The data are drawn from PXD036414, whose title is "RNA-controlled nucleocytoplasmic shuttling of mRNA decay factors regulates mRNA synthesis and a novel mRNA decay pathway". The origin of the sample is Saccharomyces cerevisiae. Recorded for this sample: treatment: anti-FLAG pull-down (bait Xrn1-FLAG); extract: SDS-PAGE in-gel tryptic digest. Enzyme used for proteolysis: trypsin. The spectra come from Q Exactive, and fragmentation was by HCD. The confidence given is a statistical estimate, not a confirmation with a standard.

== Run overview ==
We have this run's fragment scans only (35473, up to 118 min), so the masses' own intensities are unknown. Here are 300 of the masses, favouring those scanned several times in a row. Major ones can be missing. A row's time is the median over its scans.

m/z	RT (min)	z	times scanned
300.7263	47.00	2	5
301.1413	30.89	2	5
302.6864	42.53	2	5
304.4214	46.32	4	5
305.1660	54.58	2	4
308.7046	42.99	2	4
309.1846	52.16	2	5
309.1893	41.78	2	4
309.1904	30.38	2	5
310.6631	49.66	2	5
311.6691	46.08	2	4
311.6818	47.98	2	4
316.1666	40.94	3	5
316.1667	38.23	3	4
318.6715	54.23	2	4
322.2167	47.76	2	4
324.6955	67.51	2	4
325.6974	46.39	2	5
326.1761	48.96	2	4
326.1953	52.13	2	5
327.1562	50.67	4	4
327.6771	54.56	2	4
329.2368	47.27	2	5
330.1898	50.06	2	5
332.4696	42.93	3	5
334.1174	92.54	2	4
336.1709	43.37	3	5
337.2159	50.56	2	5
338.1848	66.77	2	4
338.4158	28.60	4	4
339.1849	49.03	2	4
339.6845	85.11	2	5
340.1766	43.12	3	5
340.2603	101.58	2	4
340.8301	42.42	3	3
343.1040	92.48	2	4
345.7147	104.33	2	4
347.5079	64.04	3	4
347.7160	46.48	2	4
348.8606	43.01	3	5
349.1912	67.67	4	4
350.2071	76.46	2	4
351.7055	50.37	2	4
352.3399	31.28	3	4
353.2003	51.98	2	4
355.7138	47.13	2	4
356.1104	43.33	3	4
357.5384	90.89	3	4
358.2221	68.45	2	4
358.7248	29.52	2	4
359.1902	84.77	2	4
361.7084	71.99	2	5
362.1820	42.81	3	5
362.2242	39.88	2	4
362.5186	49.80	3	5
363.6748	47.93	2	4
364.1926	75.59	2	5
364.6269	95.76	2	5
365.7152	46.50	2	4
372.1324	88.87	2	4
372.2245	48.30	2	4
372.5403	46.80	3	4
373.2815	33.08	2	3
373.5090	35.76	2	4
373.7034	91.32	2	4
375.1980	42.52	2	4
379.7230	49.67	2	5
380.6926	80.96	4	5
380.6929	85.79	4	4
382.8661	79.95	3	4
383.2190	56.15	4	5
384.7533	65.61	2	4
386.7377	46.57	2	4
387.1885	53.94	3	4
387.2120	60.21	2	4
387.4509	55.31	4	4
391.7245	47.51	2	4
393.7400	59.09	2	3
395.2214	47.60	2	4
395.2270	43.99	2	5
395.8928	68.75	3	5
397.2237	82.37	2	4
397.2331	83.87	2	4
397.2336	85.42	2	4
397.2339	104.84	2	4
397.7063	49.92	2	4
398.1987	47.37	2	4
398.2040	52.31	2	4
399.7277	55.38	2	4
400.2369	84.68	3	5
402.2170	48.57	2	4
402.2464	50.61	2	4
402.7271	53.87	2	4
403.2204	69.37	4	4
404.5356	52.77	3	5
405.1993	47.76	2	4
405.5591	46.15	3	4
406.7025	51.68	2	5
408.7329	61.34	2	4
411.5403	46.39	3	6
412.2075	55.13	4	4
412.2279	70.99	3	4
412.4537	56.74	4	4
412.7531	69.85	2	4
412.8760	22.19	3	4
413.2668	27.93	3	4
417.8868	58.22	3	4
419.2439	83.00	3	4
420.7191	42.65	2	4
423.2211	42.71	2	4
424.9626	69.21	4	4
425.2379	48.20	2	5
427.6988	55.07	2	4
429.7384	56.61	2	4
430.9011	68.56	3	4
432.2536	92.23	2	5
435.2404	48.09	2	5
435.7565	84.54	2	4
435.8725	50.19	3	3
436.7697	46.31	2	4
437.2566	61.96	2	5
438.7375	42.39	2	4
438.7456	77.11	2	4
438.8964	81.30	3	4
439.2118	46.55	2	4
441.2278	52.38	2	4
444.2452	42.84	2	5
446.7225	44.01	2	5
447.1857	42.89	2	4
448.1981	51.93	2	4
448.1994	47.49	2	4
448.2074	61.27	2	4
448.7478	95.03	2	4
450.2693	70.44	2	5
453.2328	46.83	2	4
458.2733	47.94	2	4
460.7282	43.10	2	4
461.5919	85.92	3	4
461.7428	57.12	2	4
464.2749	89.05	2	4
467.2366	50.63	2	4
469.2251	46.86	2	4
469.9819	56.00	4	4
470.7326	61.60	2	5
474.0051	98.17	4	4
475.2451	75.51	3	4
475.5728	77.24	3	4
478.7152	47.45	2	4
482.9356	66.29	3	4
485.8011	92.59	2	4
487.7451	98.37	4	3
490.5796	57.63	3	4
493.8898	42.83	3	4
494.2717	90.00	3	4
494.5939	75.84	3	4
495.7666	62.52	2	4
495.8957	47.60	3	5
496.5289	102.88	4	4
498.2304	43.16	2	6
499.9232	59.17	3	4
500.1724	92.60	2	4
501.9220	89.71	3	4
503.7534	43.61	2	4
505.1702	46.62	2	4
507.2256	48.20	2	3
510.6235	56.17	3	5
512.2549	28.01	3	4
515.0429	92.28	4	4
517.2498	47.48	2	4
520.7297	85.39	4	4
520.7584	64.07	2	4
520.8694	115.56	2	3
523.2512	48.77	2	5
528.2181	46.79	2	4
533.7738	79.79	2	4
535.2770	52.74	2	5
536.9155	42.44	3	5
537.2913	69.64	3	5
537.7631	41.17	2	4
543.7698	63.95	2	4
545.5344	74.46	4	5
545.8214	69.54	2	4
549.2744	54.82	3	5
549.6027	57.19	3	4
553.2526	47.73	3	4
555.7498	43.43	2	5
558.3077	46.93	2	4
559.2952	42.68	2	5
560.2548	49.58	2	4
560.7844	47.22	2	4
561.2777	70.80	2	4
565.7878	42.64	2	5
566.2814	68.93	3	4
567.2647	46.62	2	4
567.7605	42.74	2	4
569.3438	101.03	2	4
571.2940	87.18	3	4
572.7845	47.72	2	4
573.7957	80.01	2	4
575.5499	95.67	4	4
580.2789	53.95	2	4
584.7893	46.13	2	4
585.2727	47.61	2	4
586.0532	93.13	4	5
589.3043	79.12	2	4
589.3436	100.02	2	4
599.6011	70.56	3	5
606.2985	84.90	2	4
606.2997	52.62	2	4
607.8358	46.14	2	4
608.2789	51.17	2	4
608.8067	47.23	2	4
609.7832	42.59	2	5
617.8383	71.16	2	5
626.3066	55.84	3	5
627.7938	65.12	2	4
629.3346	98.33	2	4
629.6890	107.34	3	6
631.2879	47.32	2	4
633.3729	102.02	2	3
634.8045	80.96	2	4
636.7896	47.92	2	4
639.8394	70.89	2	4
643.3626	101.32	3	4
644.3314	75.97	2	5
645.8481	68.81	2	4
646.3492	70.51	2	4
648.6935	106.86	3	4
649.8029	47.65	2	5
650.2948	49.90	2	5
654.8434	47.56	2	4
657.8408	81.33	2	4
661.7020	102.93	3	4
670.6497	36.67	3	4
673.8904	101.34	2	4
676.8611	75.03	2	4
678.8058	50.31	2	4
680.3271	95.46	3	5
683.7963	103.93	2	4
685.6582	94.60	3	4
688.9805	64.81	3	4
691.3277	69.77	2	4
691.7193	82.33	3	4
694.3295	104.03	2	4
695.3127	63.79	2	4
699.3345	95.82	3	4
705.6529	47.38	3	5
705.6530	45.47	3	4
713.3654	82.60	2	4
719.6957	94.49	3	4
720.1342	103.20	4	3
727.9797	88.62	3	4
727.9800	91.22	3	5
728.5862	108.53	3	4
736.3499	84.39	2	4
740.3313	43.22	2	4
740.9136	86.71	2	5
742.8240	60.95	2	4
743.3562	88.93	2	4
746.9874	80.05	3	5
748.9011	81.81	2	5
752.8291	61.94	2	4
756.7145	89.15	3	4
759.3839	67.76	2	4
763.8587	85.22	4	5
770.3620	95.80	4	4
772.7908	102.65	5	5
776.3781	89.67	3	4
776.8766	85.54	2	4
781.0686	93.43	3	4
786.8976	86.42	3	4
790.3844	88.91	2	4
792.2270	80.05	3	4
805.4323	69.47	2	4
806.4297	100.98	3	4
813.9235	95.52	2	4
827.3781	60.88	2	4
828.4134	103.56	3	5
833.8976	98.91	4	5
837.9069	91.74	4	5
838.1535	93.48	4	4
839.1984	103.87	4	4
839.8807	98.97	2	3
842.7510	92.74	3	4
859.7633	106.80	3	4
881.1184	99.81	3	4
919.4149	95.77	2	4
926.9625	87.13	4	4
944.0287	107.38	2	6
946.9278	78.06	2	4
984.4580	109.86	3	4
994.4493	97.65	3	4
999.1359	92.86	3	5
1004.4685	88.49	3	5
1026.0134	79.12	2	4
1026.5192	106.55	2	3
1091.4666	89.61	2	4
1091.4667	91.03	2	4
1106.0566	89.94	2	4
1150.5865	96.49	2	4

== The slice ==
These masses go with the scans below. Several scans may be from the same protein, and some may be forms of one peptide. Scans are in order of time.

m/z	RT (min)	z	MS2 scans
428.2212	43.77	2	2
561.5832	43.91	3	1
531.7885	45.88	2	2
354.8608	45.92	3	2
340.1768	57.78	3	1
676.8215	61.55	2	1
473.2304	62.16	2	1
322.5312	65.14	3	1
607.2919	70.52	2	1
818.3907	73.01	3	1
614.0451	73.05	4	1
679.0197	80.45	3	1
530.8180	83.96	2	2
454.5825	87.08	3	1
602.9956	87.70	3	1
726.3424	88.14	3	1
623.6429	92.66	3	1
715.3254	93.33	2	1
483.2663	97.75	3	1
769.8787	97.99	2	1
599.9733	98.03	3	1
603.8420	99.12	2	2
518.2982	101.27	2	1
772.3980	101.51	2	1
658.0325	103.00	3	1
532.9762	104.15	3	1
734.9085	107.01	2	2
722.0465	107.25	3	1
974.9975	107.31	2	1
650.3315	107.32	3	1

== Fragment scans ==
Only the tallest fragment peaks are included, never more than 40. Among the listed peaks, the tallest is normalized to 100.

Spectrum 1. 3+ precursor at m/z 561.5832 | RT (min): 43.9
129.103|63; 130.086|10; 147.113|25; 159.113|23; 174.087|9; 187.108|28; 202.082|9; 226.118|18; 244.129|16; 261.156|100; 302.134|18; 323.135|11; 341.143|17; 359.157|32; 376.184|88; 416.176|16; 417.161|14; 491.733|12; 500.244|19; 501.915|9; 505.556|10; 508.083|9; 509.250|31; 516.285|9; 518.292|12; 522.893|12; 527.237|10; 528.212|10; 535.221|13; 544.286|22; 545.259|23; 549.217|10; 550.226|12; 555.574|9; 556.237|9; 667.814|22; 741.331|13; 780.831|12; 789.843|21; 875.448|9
Labelled peaks:
147.113: y1
518.292: y4
875.448: y8
667.814: y12++
741.331: y13++
202.082: b2
129.103: y1-H2O
130.086: y1-NH3
174.087: a2
555.574: precursor-H2O+++
Peptide candidates:
1) NSM(+15.99)NEESSGNVNKEK: fairly high, 90%

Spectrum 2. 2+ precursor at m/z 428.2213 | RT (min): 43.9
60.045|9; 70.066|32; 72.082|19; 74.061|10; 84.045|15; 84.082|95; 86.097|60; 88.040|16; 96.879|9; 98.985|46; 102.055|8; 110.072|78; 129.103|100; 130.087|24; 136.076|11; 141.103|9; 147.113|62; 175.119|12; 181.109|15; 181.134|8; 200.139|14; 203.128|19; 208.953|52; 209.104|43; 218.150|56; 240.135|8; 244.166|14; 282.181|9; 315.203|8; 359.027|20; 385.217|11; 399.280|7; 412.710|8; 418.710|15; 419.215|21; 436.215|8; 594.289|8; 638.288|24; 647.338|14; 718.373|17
Labelled peaks:
147.113: y1
218.150: y2
647.338: y6
718.373: y7
209.104: b2
638.288: b6
129.103: y1-H2O
130.087: y1-NH3
200.139: y2-H2O
181.109: a2
419.215: precursor-H2O++
60.045: S immonium
84.082: K-NH3 immonium
86.097: L/I immonium
88.040: D immonium
110.072: H immonium
Peptide candidates:
1) HASINDAK: high, 99%

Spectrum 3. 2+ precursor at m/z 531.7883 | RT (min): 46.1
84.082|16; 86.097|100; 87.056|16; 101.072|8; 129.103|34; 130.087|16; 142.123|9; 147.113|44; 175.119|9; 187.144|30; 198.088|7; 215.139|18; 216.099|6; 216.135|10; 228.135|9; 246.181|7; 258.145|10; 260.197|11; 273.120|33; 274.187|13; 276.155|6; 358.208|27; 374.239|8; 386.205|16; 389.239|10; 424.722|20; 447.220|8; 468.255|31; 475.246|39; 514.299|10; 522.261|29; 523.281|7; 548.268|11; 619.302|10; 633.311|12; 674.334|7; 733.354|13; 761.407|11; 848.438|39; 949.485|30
Labelled peaks:
147.113: y1
276.155: y2
389.239: y3
633.311: y5
761.407: y6
848.438: y7
424.722: y7++
949.485: y8
475.246: y8++
215.139: b2
674.334: b6
129.103: y1-H2O
130.087: y1-NH3
258.145: y2-H2O
187.144: a2
216.135: internal SK
84.082: K-NH3 immonium
86.097: L/I immonium
Peptide candidates:
1) ITSKEDLEK: high, 99%

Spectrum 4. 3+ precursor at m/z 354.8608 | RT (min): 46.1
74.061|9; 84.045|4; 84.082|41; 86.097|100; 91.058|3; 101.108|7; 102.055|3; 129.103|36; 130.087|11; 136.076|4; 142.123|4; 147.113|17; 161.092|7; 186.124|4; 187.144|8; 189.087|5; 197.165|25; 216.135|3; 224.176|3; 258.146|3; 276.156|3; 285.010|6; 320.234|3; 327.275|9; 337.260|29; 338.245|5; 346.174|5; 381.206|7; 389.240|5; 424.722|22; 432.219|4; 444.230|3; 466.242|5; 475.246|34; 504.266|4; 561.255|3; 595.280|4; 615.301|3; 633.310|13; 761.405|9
Same neutral mass as scan 3, in a different charge state and at about the same time. Recurring here: that scan's y1, y2, y3, y5, y6, y7++ and y8++.
Labelled peaks:
147.113: y1
74.061: y1++
276.156: y2
389.240: y3
504.266: y4
633.310: y5
761.405: y6
381.206: y6++
424.722: y7++
475.246: y8++
129.103: y1-H2O
130.087: y1-NH3
258.146: y2-H2O
615.301: y5-H2O
466.242: y8-H2O++
187.144: a2
161.092: internal TS-CO
189.087: internal TS
216.135: internal SK
84.045: E-H2O immonium
84.082: K-NH3 immonium
86.097: L/I immonium
101.108: K immonium
102.055: E immonium
Peptide candidates:
1) ITSKEDLEK: high, 99%

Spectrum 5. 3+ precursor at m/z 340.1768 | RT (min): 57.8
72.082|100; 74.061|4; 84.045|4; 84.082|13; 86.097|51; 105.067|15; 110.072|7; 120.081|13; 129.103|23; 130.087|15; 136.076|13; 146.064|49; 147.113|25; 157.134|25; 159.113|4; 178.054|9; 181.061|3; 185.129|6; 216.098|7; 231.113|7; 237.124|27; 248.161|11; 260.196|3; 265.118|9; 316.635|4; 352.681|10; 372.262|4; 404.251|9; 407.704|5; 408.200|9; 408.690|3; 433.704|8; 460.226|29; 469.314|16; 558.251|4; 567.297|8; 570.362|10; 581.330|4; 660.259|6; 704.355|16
Labelled peaks:
147.113: y1
74.061: y1++
260.196: y2
567.297: y4
704.355: y5
352.681: y5++
460.226: y7++
129.103: y1-H2O
130.087: y1-NH3
408.200: y6-NH3++
159.113: a2
216.098: internal SQ
558.251: internal HC(+57.02)FI
72.082: V immonium
84.045: Q-NH3 immonium
84.082: K-NH3 immonium
86.097: L/I immonium
110.072: H immonium
120.081: F immonium
Peptide candidates:
1) VSQHC(+57.02)FIK: high, 99%

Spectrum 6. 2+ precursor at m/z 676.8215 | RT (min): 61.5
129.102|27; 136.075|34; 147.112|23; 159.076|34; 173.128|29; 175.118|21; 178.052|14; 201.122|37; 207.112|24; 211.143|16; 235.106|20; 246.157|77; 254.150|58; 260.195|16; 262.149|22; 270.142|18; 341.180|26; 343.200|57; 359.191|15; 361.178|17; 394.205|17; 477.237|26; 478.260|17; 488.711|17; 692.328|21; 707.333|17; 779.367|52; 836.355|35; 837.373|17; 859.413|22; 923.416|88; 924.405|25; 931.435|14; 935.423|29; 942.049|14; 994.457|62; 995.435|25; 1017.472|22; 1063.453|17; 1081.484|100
Labelled peaks:
147.112: y1
260.195: y2
478.260: y4
707.333: y6
923.416: y8
994.457: y9
1081.484: y10
159.076: b2
359.191: b4
129.102: y1-H2O
859.413: y8-CH4SO
1063.453: y10-H2O
254.150: b3-H2O
341.180: b4-H2O
Peptide candidates:
1) ASLSASENDM(+15.99)ALK: high, 99%

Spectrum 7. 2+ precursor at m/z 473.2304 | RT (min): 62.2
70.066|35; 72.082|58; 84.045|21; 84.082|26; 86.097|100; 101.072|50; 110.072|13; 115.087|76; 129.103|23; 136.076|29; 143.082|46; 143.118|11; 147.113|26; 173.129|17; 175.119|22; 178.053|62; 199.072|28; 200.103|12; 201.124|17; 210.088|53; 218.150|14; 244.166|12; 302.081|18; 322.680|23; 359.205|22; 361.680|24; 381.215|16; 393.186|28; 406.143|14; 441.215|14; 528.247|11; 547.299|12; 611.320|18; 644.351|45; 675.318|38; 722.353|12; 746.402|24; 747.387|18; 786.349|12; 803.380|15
Labelled peaks:
147.113: y1
218.150: y2
381.215: y3
528.247: y4
675.318: y5
803.380: y6
143.082: b2
129.103: y1-H2O
201.124: y2-NH3
611.320: y5-CH4SO
786.349: y6-NH3
115.087: a2
84.045: Q-NH3 immonium
84.082: K-NH3 immonium
101.072: Q immonium
136.076: Y immonium
Peptide candidates:
1) AAQFM(+15.99)YAK: high, 99%

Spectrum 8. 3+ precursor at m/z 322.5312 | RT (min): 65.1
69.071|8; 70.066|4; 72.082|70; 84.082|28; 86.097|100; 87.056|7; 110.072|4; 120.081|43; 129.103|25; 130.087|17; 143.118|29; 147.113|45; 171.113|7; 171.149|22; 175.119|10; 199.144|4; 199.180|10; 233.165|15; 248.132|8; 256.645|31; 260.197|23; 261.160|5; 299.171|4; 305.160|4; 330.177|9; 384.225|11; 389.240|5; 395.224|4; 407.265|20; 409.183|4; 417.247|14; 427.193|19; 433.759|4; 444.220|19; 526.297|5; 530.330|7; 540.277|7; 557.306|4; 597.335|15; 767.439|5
Labelled peaks:
147.113: y1
389.240: y3
526.297: y4
597.335: y5
299.171: y5++
767.439: y7
384.225: y7++
433.759: y8++
199.144: b2
129.103: y1-H2O
130.087: y1-NH3
171.149: a2
143.118: internal GI-CO
171.113: internal GI
72.082: V immonium
84.082: K-NH3 immonium
86.097: L/I immonium
110.072: H immonium
Peptide candidates:
1) VVGIAHLEK: high, 98%
Apparently also in the isolation window: KGSGNIFIK (3+, m/z 321.86): y2 260.197, b4 330.177, y3 407.265, b5 444.220, b6 557.306

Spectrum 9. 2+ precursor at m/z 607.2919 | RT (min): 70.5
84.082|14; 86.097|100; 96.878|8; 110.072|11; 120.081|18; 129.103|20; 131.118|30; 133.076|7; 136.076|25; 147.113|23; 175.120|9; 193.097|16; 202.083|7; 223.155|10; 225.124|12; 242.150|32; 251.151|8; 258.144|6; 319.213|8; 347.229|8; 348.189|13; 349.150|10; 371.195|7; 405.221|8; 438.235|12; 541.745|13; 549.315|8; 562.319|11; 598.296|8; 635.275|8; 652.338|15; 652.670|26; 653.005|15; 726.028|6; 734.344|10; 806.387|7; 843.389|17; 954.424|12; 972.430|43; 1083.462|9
Labelled peaks:
147.113: y1
438.235: y3
843.389: y6
972.430: y7
242.150: b2
371.195: b3
129.103: y1-H2O
258.144: y2-NH3
954.424: y7-H2O
1083.462: y8-NH3
541.745: y8-H2O++
225.124: b2-NH3
84.082: K-NH3 immonium
86.097: L/I immonium
120.081: F immonium
136.076: Y immonium
Peptide candidates:
1) LQEFEEYQK: high, 99%

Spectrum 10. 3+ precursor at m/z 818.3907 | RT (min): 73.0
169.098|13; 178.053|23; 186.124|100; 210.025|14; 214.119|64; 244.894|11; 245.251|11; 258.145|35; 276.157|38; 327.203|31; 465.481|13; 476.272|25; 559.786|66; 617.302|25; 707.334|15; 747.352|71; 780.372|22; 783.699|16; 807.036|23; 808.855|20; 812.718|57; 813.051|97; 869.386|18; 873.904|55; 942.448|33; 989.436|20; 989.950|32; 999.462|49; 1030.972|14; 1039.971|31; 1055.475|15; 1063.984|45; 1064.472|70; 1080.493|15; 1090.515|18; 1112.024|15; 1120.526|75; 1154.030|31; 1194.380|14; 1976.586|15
Labelled peaks:
276.157: y2
476.272: y4
559.786: y9++
617.302: y10++
873.904: y15++
942.448: y16++
999.462: y17++
1063.984: y18++
1120.526: y19++
747.352: y19+++
780.372: y20+++
214.119: b2
327.203: b3
1039.971: b18++
1154.030: b20++
258.145: y2-H2O
808.855: y14-NH3++
1055.475: y18-NH3++
1030.972: b18-H2O++
1080.493: b19-H2O++
186.124: a2
812.718: precursor-NH3+++
813.051: precursor-NH3+++ 13C
Peptide candidates:
1) NVLENHINNGDDERDIETVEK: high, 99%

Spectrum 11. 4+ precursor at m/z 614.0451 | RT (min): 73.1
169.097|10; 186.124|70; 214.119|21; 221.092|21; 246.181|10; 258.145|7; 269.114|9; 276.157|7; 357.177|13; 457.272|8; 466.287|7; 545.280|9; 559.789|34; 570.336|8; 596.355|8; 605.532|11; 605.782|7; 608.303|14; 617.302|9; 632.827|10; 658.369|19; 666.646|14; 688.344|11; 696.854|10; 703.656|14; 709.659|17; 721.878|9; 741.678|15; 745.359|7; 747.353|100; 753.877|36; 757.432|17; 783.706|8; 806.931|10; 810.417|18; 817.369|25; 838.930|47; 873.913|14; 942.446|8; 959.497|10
Same neutral mass as scan 10, at another charge and at about the same time. Shared peaks include scan 10's b2, y2, y9++, y10++, y15++, y16++ and y19+++.
Labelled peaks:
276.157: y2
559.789: y9++
617.302: y10++
817.369: y14++
873.913: y15++
942.446: y16++
666.646: y17+++
709.659: y18+++
747.353: y19+++
214.119: b2
258.145: y2-H2O
608.303: y10-H2O++
186.124: a2
357.177: internal LEN
Peptide candidates:
1) NVLENHINNGDDERDIETVEK: fairly high, 90%

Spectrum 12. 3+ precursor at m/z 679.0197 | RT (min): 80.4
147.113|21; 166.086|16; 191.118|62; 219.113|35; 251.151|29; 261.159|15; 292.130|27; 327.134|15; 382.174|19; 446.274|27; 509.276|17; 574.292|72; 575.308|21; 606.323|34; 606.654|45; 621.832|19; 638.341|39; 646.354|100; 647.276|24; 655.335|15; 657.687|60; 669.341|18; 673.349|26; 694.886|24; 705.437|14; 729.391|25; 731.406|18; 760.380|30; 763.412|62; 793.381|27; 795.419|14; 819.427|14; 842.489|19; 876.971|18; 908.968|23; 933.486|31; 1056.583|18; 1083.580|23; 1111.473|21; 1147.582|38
Labelled peaks:
446.274: y4
575.308: y5
646.354: y6
793.381: y7
1147.582: y11
574.292: y11++
638.341: y12++
694.886: y13++
763.412: y14++
908.968: y16++
219.113: b2
382.174: b3
760.380: b6
621.832: b11++
729.391: y7-CH4SO
1083.580: y11-CH4SO
876.971: y16-CH4SO++
191.118: a2
657.687: precursor-CH4SO+++
673.349: precursor-NH3+++
251.151: internal HL
292.130: internal YQ
Peptide candidates:
1) AFYQHLKPGSLM(+15.99)AETIGR: high, 99%

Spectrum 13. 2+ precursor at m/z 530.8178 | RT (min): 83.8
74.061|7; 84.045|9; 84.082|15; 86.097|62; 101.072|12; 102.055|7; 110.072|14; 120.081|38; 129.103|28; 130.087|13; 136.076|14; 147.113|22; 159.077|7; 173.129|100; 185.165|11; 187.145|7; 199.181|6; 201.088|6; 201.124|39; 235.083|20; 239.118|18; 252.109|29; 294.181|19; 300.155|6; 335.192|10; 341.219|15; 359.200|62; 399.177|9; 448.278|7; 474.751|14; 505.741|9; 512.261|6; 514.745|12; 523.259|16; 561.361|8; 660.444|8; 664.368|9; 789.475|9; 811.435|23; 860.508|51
Labelled peaks:
147.113: y1
335.192: y3
448.278: y4
561.361: y5
789.475: y7
860.508: y8
201.124: b2
129.103: y1-H2O
130.087: y1-NH3
74.061: a1
173.129: a2
201.088: internal AE
300.155: internal VAE
84.045: E-H2O immonium
84.082: K-NH3 immonium
86.097: L/I immonium
102.055: E immonium
Peptide candidates:
1) TVAEVILSTK: high, 99%

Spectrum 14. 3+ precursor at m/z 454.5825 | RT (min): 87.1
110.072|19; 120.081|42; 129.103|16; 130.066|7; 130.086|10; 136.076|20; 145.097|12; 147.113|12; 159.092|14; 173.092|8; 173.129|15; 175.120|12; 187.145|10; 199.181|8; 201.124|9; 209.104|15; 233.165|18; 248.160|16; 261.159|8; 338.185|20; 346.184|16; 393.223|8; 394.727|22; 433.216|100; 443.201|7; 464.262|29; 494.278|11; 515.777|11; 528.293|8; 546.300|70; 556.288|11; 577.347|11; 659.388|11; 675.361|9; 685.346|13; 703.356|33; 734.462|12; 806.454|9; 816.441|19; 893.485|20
Labelled peaks:
175.120: y1
346.184: y3
433.216: y4
546.300: y5
659.388: y6
806.454: y7
893.485: y8
515.777: y9++
261.159: b2
556.288: b5
703.356: b6
816.441: b7
528.293: y5-H2O
394.727: y7-H2O++
685.346: b6-H2O
233.165: a2
675.361: a6
173.129: internal LS-CO
201.124: internal LS
209.104: internal AH
443.201: internal FAHS
110.072: H immonium
120.081: F immonium
Peptide candidates:
1) LFAHSFILSNGR: high, 99%

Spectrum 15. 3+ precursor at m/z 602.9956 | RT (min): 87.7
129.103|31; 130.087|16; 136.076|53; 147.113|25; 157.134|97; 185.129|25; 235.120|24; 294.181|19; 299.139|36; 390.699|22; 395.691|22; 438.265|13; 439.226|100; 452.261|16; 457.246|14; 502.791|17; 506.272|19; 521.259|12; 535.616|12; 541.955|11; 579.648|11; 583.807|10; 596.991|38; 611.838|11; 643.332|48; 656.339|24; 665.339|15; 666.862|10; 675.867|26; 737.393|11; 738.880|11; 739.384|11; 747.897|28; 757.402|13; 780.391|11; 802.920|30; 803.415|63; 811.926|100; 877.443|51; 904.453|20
Labelled peaks:
147.113: y1
294.181: y2
457.246: y3
656.339: y5
803.415: y6
904.453: y7
521.259: y8++
747.897: y12++
811.926: y13++
185.129: b2
452.261: b8++
502.791: b9++
611.838: b11++
675.867: b12++
757.402: b13++
129.103: y1-H2O
130.087: y1-NH3
738.880: y12-H2O++
739.384: y12-NH3++
802.920: y13-H2O++
666.862: b12-H2O++
157.134: a2
596.991: precursor-H2O+++
136.076: Y immonium
Peptide candidates:
1) AIQLRPSHTFAQYFK: high, 99%

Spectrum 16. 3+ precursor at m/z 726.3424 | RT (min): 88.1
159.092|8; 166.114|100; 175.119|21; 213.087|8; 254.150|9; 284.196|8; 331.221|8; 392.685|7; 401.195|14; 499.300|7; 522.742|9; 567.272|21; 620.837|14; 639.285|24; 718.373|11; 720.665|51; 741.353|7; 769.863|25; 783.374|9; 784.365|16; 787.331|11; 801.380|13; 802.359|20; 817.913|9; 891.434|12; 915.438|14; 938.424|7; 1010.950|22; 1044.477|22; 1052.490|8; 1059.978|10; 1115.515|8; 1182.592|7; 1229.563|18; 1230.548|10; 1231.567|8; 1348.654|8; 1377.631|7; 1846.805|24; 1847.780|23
Labelled peaks:
175.119: y1
331.221: y2
166.114: y2++
801.380: y6
401.195: y6++
567.272: y9++
769.863: y12++
1010.950: y16++
639.285: b5
802.359: b6
915.438: b7
1044.477: b8
522.742: b8++
1115.515: b9
1229.563: b10
1846.805: b15
783.374: y6-H2O
784.365: y6-NH3
392.685: y6-NH3++
720.665: precursor-NH3+++
Peptide candidates:
1) RFGYDYIEANFPEEDRR: high, 99%

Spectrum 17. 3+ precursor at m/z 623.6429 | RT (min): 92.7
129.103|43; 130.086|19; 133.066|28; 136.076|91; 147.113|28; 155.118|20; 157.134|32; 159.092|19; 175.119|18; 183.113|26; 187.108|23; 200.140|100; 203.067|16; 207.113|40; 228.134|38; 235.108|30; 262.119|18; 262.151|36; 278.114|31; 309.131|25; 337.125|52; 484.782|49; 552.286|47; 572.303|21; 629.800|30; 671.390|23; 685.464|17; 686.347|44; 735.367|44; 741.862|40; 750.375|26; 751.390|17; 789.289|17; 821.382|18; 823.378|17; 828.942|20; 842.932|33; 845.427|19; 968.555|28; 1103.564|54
Labelled peaks:
147.113: y1
1103.564: y9
552.286: y9++
228.134: b2
129.103: y1-H2O
130.086: y1-NH3
200.140: a2
136.076: Y immonium
Peptide candidates:
1) NLYNFNPGNFHYIQK: low, 60%

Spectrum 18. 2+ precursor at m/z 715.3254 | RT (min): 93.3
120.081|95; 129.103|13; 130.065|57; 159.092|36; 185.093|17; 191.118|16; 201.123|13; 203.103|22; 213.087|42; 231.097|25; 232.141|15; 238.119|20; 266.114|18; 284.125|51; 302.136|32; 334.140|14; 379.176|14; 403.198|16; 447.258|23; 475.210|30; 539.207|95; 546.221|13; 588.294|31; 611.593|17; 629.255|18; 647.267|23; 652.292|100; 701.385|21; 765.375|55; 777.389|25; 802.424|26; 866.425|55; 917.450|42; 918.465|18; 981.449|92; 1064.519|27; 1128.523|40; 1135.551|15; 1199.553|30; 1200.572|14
Labelled peaks:
232.141: y2
379.176: y3
539.207: y4
652.292: y5
765.375: y6
866.425: y7
981.449: y8
1128.523: y9
1199.553: y10
231.097: b2
302.136: b3
475.210: y4-CH4SO
588.294: y5-CH4SO
802.424: y7-CH4SO
917.450: y8-CH4SO
1064.519: y9-CH4SO
1135.551: y10-CH4SO
213.087: b2-H2O
284.125: b3-H2O
546.221: b5-H2O
647.267: b6-H2O
203.103: a2
334.140: internal AFD
120.081: F immonium
Peptide candidates:
1) ETAFDTLIC(+57.02)M(+15.99)GR: high, 99%

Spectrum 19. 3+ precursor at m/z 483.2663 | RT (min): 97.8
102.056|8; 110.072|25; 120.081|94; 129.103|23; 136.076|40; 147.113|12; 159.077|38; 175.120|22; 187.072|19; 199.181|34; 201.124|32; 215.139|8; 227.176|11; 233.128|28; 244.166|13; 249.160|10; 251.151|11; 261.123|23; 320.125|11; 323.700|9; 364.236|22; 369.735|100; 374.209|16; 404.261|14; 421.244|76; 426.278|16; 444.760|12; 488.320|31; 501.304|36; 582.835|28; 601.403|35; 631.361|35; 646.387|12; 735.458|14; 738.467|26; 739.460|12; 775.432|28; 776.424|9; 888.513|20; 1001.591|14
Labelled peaks:
175.120: y1
404.261: y3
646.387: y5
323.700: y5++
775.432: y6
888.513: y7
444.760: y7++
1001.591: y8
501.304: y8++
582.835: y9++
631.361: y10++
421.244: y10+++
187.072: b2
159.077: a2
374.209: internal PYL
102.056: E immonium
136.076: Y immonium
Peptide candidates:
1) DAPYLIEEITKR: high, 99%

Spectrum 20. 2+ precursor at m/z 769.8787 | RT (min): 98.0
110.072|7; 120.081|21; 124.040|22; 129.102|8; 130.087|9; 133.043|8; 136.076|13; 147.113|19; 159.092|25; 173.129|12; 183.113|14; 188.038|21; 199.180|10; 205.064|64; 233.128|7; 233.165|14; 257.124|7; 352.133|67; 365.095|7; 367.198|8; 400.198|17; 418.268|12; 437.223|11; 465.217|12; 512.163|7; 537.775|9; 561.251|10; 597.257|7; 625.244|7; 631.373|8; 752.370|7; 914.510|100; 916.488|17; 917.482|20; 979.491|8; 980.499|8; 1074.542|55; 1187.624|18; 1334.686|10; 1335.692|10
Labelled peaks:
147.113: y1
418.268: y4
631.373: y6
914.510: y8
1074.542: y9
537.775: y9++
1187.624: y10
1334.686: y11
205.064: b2
352.133: b3
465.217: b4
625.244: b5
129.102: y1-H2O
130.087: y1-NH3
561.251: b5-CH4SO
437.223: a4
597.257: a5
400.198: internal WNV
120.081: F immonium
133.043: C(cam) immonium
159.092: W immonium
1335.692: y11 13C
Peptide candidates:
1) GM(+15.99)FLC(+57.02)PWNVTAVK: high, 99%

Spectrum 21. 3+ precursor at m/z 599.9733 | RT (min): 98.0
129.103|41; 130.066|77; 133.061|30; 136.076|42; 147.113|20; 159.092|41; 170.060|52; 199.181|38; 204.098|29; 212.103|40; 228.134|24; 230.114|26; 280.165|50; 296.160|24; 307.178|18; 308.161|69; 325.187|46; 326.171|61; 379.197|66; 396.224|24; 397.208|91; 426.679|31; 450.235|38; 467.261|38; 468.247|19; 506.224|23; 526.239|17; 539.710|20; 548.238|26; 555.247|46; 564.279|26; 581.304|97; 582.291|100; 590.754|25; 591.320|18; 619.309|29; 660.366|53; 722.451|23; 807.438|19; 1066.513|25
Labelled peaks:
147.113: y1
660.366: y6
807.438: y7
1066.513: y10
506.224: b4
619.309: b5
129.103: y1-H2O
581.304: y11-H2O++
136.076: Y immonium
Peptide candidates:
1) LYDNILSGDFSNIQAK: fairly high, 90%

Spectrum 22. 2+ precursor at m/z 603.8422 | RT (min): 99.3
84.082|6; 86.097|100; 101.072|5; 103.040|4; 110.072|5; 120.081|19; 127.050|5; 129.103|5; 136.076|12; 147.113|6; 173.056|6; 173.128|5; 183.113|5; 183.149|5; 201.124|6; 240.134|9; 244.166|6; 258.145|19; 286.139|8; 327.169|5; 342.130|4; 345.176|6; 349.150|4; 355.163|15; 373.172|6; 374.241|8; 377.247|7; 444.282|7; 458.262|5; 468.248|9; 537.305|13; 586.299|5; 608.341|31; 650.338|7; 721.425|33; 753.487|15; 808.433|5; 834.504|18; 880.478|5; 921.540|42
Labelled peaks:
147.113: y1
374.241: y3
537.305: y4
608.341: y5
721.425: y6
834.504: y7
921.540: y8
173.056: b2
286.139: b3
373.172: b4
129.103: y1-H2O
355.163: b4-H2O
468.248: b5-H2O
258.145: a3
345.176: a4
173.128: internal IS-CO
183.113: internal IS-H2O
201.124: internal IS
349.150: internal AYN
84.082: K-NH3 immonium
86.097: L/I immonium
136.076: Y immonium
Peptide candidates:
1) N(+0.98)GISLIAYNIK: high, 98%

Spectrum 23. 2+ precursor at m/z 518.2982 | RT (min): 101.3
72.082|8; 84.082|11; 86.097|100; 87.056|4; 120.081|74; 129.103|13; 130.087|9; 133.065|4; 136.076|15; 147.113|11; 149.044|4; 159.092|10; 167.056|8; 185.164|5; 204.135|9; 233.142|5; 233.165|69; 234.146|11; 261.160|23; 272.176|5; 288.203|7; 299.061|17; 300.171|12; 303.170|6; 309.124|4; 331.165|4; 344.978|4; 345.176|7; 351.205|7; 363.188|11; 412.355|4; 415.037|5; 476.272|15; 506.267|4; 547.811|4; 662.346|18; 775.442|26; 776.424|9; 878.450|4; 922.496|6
Labelled peaks:
147.113: y1
234.146: y2
363.188: y3
476.272: y4
662.346: y5
775.442: y6
922.496: y7
261.160: b2
129.103: y1-H2O
130.087: y1-NH3
345.176: y3-H2O
233.165: a2
272.176: internal IW-CO
300.171: internal IW
84.082: K-NH3 immonium
86.097: L/I immonium
120.081: F immonium
159.092: W immonium
Peptide candidates:
1) LFIWIESK: high, 99%

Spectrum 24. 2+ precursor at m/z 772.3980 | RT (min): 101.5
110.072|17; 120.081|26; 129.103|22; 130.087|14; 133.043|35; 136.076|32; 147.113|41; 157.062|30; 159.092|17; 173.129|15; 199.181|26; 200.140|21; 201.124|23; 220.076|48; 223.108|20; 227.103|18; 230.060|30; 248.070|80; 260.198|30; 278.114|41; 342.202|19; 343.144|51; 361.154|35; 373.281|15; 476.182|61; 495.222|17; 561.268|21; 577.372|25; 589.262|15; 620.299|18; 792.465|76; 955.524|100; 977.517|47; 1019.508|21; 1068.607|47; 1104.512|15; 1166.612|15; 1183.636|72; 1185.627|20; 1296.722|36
Labelled peaks:
147.113: y1
260.198: y2
373.281: y3
577.372: y5
792.465: y7
955.524: y8
1068.607: y9
1183.636: y10
1296.722: y11
248.070: b2
361.154: b3
476.182: b4
589.262: b5
129.103: y1-H2O
130.087: y1-NH3
1166.612: y10-NH3
230.060: b2-H2O
343.144: b3-H2O
133.043: a1
220.076: a2
561.268: a5
173.129: internal SL-CO
201.124: internal SL
342.202: internal LDL
120.081: F immonium
136.076: Y immonium
Peptide candidates:
1) C(+57.02)SLDLYSQGFLLK: high, 99%

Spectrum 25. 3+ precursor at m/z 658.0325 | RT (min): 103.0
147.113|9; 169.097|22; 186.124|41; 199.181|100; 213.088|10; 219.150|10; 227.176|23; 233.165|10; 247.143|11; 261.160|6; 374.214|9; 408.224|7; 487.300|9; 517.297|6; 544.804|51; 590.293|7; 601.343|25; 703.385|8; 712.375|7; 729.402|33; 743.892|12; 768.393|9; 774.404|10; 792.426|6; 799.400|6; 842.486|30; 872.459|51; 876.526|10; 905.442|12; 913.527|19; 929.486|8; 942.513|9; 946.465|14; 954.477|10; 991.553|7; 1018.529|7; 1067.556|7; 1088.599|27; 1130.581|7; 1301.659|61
Labelled peaks:
374.214: y3
487.300: y4
601.343: y5
729.402: y6
842.486: y7
913.527: y8
261.160: b2
590.293: b6
703.385: b7
946.465: b9
1130.581: b11
712.375: y6-NH3
233.165: a2
Peptide candidates:
1) IFGGSQIENLALQNIQAR: fairly high, 90%

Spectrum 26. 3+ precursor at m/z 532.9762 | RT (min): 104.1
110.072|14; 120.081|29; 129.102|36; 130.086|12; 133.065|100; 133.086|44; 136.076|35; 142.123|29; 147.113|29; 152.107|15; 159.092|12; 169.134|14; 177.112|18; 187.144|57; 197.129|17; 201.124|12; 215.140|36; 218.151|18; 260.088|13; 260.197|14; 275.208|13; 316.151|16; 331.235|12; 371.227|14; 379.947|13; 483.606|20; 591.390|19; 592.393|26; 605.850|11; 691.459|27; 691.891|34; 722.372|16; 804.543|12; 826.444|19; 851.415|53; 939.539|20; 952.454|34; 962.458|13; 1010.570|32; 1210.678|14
Labelled peaks:
147.113: y1
275.208: y2
826.444: y6
939.539: y7
1010.570: y8
1210.678: y10
605.850: y10++
691.891: y12++
215.140: b2
129.102: y1-H2O
130.086: y1-NH3
197.129: b2-H2O
187.144: a2
120.081: F immonium
Peptide candidates:
1) LTTASIALEQFFKK: fairly high, 90%

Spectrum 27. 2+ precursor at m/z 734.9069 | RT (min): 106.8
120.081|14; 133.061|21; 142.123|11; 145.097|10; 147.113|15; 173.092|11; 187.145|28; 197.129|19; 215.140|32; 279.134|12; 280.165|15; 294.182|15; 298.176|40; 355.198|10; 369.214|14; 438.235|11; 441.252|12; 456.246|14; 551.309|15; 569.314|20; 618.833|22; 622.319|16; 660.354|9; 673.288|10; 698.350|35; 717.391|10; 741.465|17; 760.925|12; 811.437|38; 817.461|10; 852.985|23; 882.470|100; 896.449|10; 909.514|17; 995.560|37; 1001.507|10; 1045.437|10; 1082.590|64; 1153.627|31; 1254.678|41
Relative to scan 26, this peptide measures about 128.11 Da lighter. Recurring here: that scan's b2 and y1. Shifted by that mass: that scan's y6 to 698.350 (y5 here), y7 to 811.437 (y6 here), y8 to 882.470 (y7 here), y10 to 1082.590 (y9 here).
Labelled peaks:
147.113: y1
294.182: y2
441.252: y3
569.314: y4
698.350: y5
811.437: y6
882.470: y7
995.560: y8
1082.590: y9
1153.627: y10
1254.678: y11
215.140: b2
618.833: y11-H2O++
197.129: b2-H2O
298.176: b3-H2O
369.214: b4-H2O
456.246: b5-H2O
187.145: a2
145.097: internal TA-CO
173.092: internal TA
120.081: F immonium
Peptide candidates:
1) LTTASIALEQFFK: high, 99%

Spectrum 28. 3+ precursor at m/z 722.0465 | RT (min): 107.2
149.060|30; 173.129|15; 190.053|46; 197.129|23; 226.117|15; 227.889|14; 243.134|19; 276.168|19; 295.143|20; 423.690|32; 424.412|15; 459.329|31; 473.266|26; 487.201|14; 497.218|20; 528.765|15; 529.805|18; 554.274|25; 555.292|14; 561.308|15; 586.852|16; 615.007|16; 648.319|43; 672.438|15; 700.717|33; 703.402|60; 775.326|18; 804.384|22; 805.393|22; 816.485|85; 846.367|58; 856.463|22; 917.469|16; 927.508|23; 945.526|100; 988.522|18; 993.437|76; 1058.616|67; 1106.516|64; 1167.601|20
Labelled peaks:
459.329: y4
703.402: y6
816.485: y7
945.526: y8
473.266: y8++
1058.616: y9
529.805: y9++
190.053: b1
775.326: b6
846.367: b7
423.690: b7++
993.437: b8
497.218: b8++
1106.516: b9
927.508: y8-H2O
700.717: precursor-CH4SO+++
243.134: internal LE
487.201: internal ELED
Peptide candidates:
1) (+42.01)-M(+15.99)DQDKVAFLLELEDKLAK: high, 99%

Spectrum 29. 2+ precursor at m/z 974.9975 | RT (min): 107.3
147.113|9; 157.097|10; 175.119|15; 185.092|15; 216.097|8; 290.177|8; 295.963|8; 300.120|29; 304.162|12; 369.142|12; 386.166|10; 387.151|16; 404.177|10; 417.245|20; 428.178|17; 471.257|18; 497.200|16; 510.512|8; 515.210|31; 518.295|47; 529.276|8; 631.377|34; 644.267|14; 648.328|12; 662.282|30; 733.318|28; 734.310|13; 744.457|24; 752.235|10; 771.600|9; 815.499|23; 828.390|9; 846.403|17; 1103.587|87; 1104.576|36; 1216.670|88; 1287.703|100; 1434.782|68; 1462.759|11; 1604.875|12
Labelled peaks:
175.119: y1
304.162: y2
417.245: y3
518.295: y4
631.377: y5
744.457: y6
815.499: y7
1103.587: y9
1216.670: y10
1287.703: y11
1434.782: y12
185.092: b2
300.120: b3
387.151: b4
515.210: b5
662.282: b6
733.318: b7
846.403: b8
369.142: b4-H2O
497.200: b5-H2O
644.267: b6-H2O
828.390: b8-H2O
157.097: a2
216.097: internal SQ
428.178: internal PDSQ
Peptide candidates:
1) SPDSQFALQC(+57.02)ALLTLER: high, 99%

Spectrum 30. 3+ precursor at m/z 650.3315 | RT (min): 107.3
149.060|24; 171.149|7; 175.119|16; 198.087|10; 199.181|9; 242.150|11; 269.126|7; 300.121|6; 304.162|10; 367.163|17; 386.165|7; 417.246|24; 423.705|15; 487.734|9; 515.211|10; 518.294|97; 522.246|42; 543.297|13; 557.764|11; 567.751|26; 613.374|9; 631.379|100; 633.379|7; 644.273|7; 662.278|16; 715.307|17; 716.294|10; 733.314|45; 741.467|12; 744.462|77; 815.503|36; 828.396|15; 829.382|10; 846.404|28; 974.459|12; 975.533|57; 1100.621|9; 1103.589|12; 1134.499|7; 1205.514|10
Same neutral mass as scan 29, in a different charge state and at about the same time. Recurring here: scan 29's y1, y2, y3, y4, y5, y6, y7 and y9.
Labelled peaks:
175.119: y1
304.162: y2
417.246: y3
518.294: y4
631.379: y5
744.462: y6
815.503: y7
975.533: y8
1103.589: y9
300.121: b3
515.211: b5
662.278: b6
733.314: b7
846.404: b8
974.459: b9
1134.499: b10
613.374: y5-H2O
543.297: y9-H2O++
644.273: b6-H2O
715.307: b7-H2O
716.294: b7-NH3
828.396: b8-H2O
829.382: b8-NH3
242.150: internal LQ
Peptide candidates:
1) SPDSQFALQC(+57.02)ALLTLER: high, 98%

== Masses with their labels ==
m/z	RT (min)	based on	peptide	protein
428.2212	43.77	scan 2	HASINDAK	SKI3
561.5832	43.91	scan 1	NSM(+15.99)NEESSGNVNKEK	RRP12
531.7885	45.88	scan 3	ITSKEDLEK	RRP12
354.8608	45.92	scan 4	ITSKEDLEK	RRP12
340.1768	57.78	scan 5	VSQHC(+57.02)FIK	SKI3
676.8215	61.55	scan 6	ASLSASENDM(+15.99)ALK	YBR238C
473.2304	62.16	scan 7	AAQFM(+15.99)YAK	SKI3
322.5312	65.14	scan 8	VVGIAHLEK	SKI3
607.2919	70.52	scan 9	LQEFEEYQK	CWH41
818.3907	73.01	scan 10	NVLENHINNGDDERDIETVEK	SKI3
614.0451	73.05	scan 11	NVLENHINNGDDERDIETVEK	SKI3
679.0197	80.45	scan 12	AFYQHLKPGSLM(+15.99)AETIGR	SKI3
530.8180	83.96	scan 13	TVAEVILSTK	RRP12
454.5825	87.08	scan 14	LFAHSFILSNGR	SKI3
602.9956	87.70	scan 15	AIQLRPSHTFAQYFK	SKI3
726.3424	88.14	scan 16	RFGYDYIEANFPEEDRR	RRP12
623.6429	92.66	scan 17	NLYNFNPGNFHYIQK (uncertain)	CWH41, if the peptide is right
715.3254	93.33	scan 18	ETAFDTLIC(+57.02)M(+15.99)GR	RRP12
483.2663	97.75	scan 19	DAPYLIEEITKR	SKI3
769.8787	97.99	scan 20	GM(+15.99)FLC(+57.02)PWNVTAVK	SKI3
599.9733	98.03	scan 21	LYDNILSGDFSNIQAK	SKI3
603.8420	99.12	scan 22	N(+0.98)GISLIAYNIK	SKI3
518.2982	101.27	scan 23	LFIWIESK	SKI3
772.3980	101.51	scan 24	C(+57.02)SLDLYSQGFLLK	SKI3
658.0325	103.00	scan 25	IFGGSQIENLALQNIQAR	QNS1
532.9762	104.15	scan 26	LTTASIALEQFFKK	SKI3
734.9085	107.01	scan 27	LTTASIALEQFFK	SKI3
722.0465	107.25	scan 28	(+42.01)-M(+15.99)DQDKVAFLLELEDKLAK	RRP12
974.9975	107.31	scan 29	SPDSQFALQC(+57.02)ALLTLER	SKI3
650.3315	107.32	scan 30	SPDSQFALQC(+57.02)ALLTLER	SKI3

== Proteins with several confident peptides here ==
- Scans 1, 3, 4, 13, 16, 18 and 28: 6 peptides of Ribosomal RNA-processing protein 12 (RRP12, Q12754). These scans cover residues 1-18, 681-689, 700-714, 826-835, 843-854 and 998-1014 of its 1228 residues.
- Scans 2, 5, 7, 8, 10, 11, 12, 14, 15, 19, 20, 21, 22, 23, 24, 26, 27, 29 and 30: 17 peptides of Superkiller protein 3 (SKI3, P17883). These scans cover residues 144-161, 450-460, 496-511, 598-605, 707-715, 762-776, 817-829, 865-872, 1003-1010, 1075-1086, 1089-1148, 1338-1349 and 1414-1426 of its 1432 residues.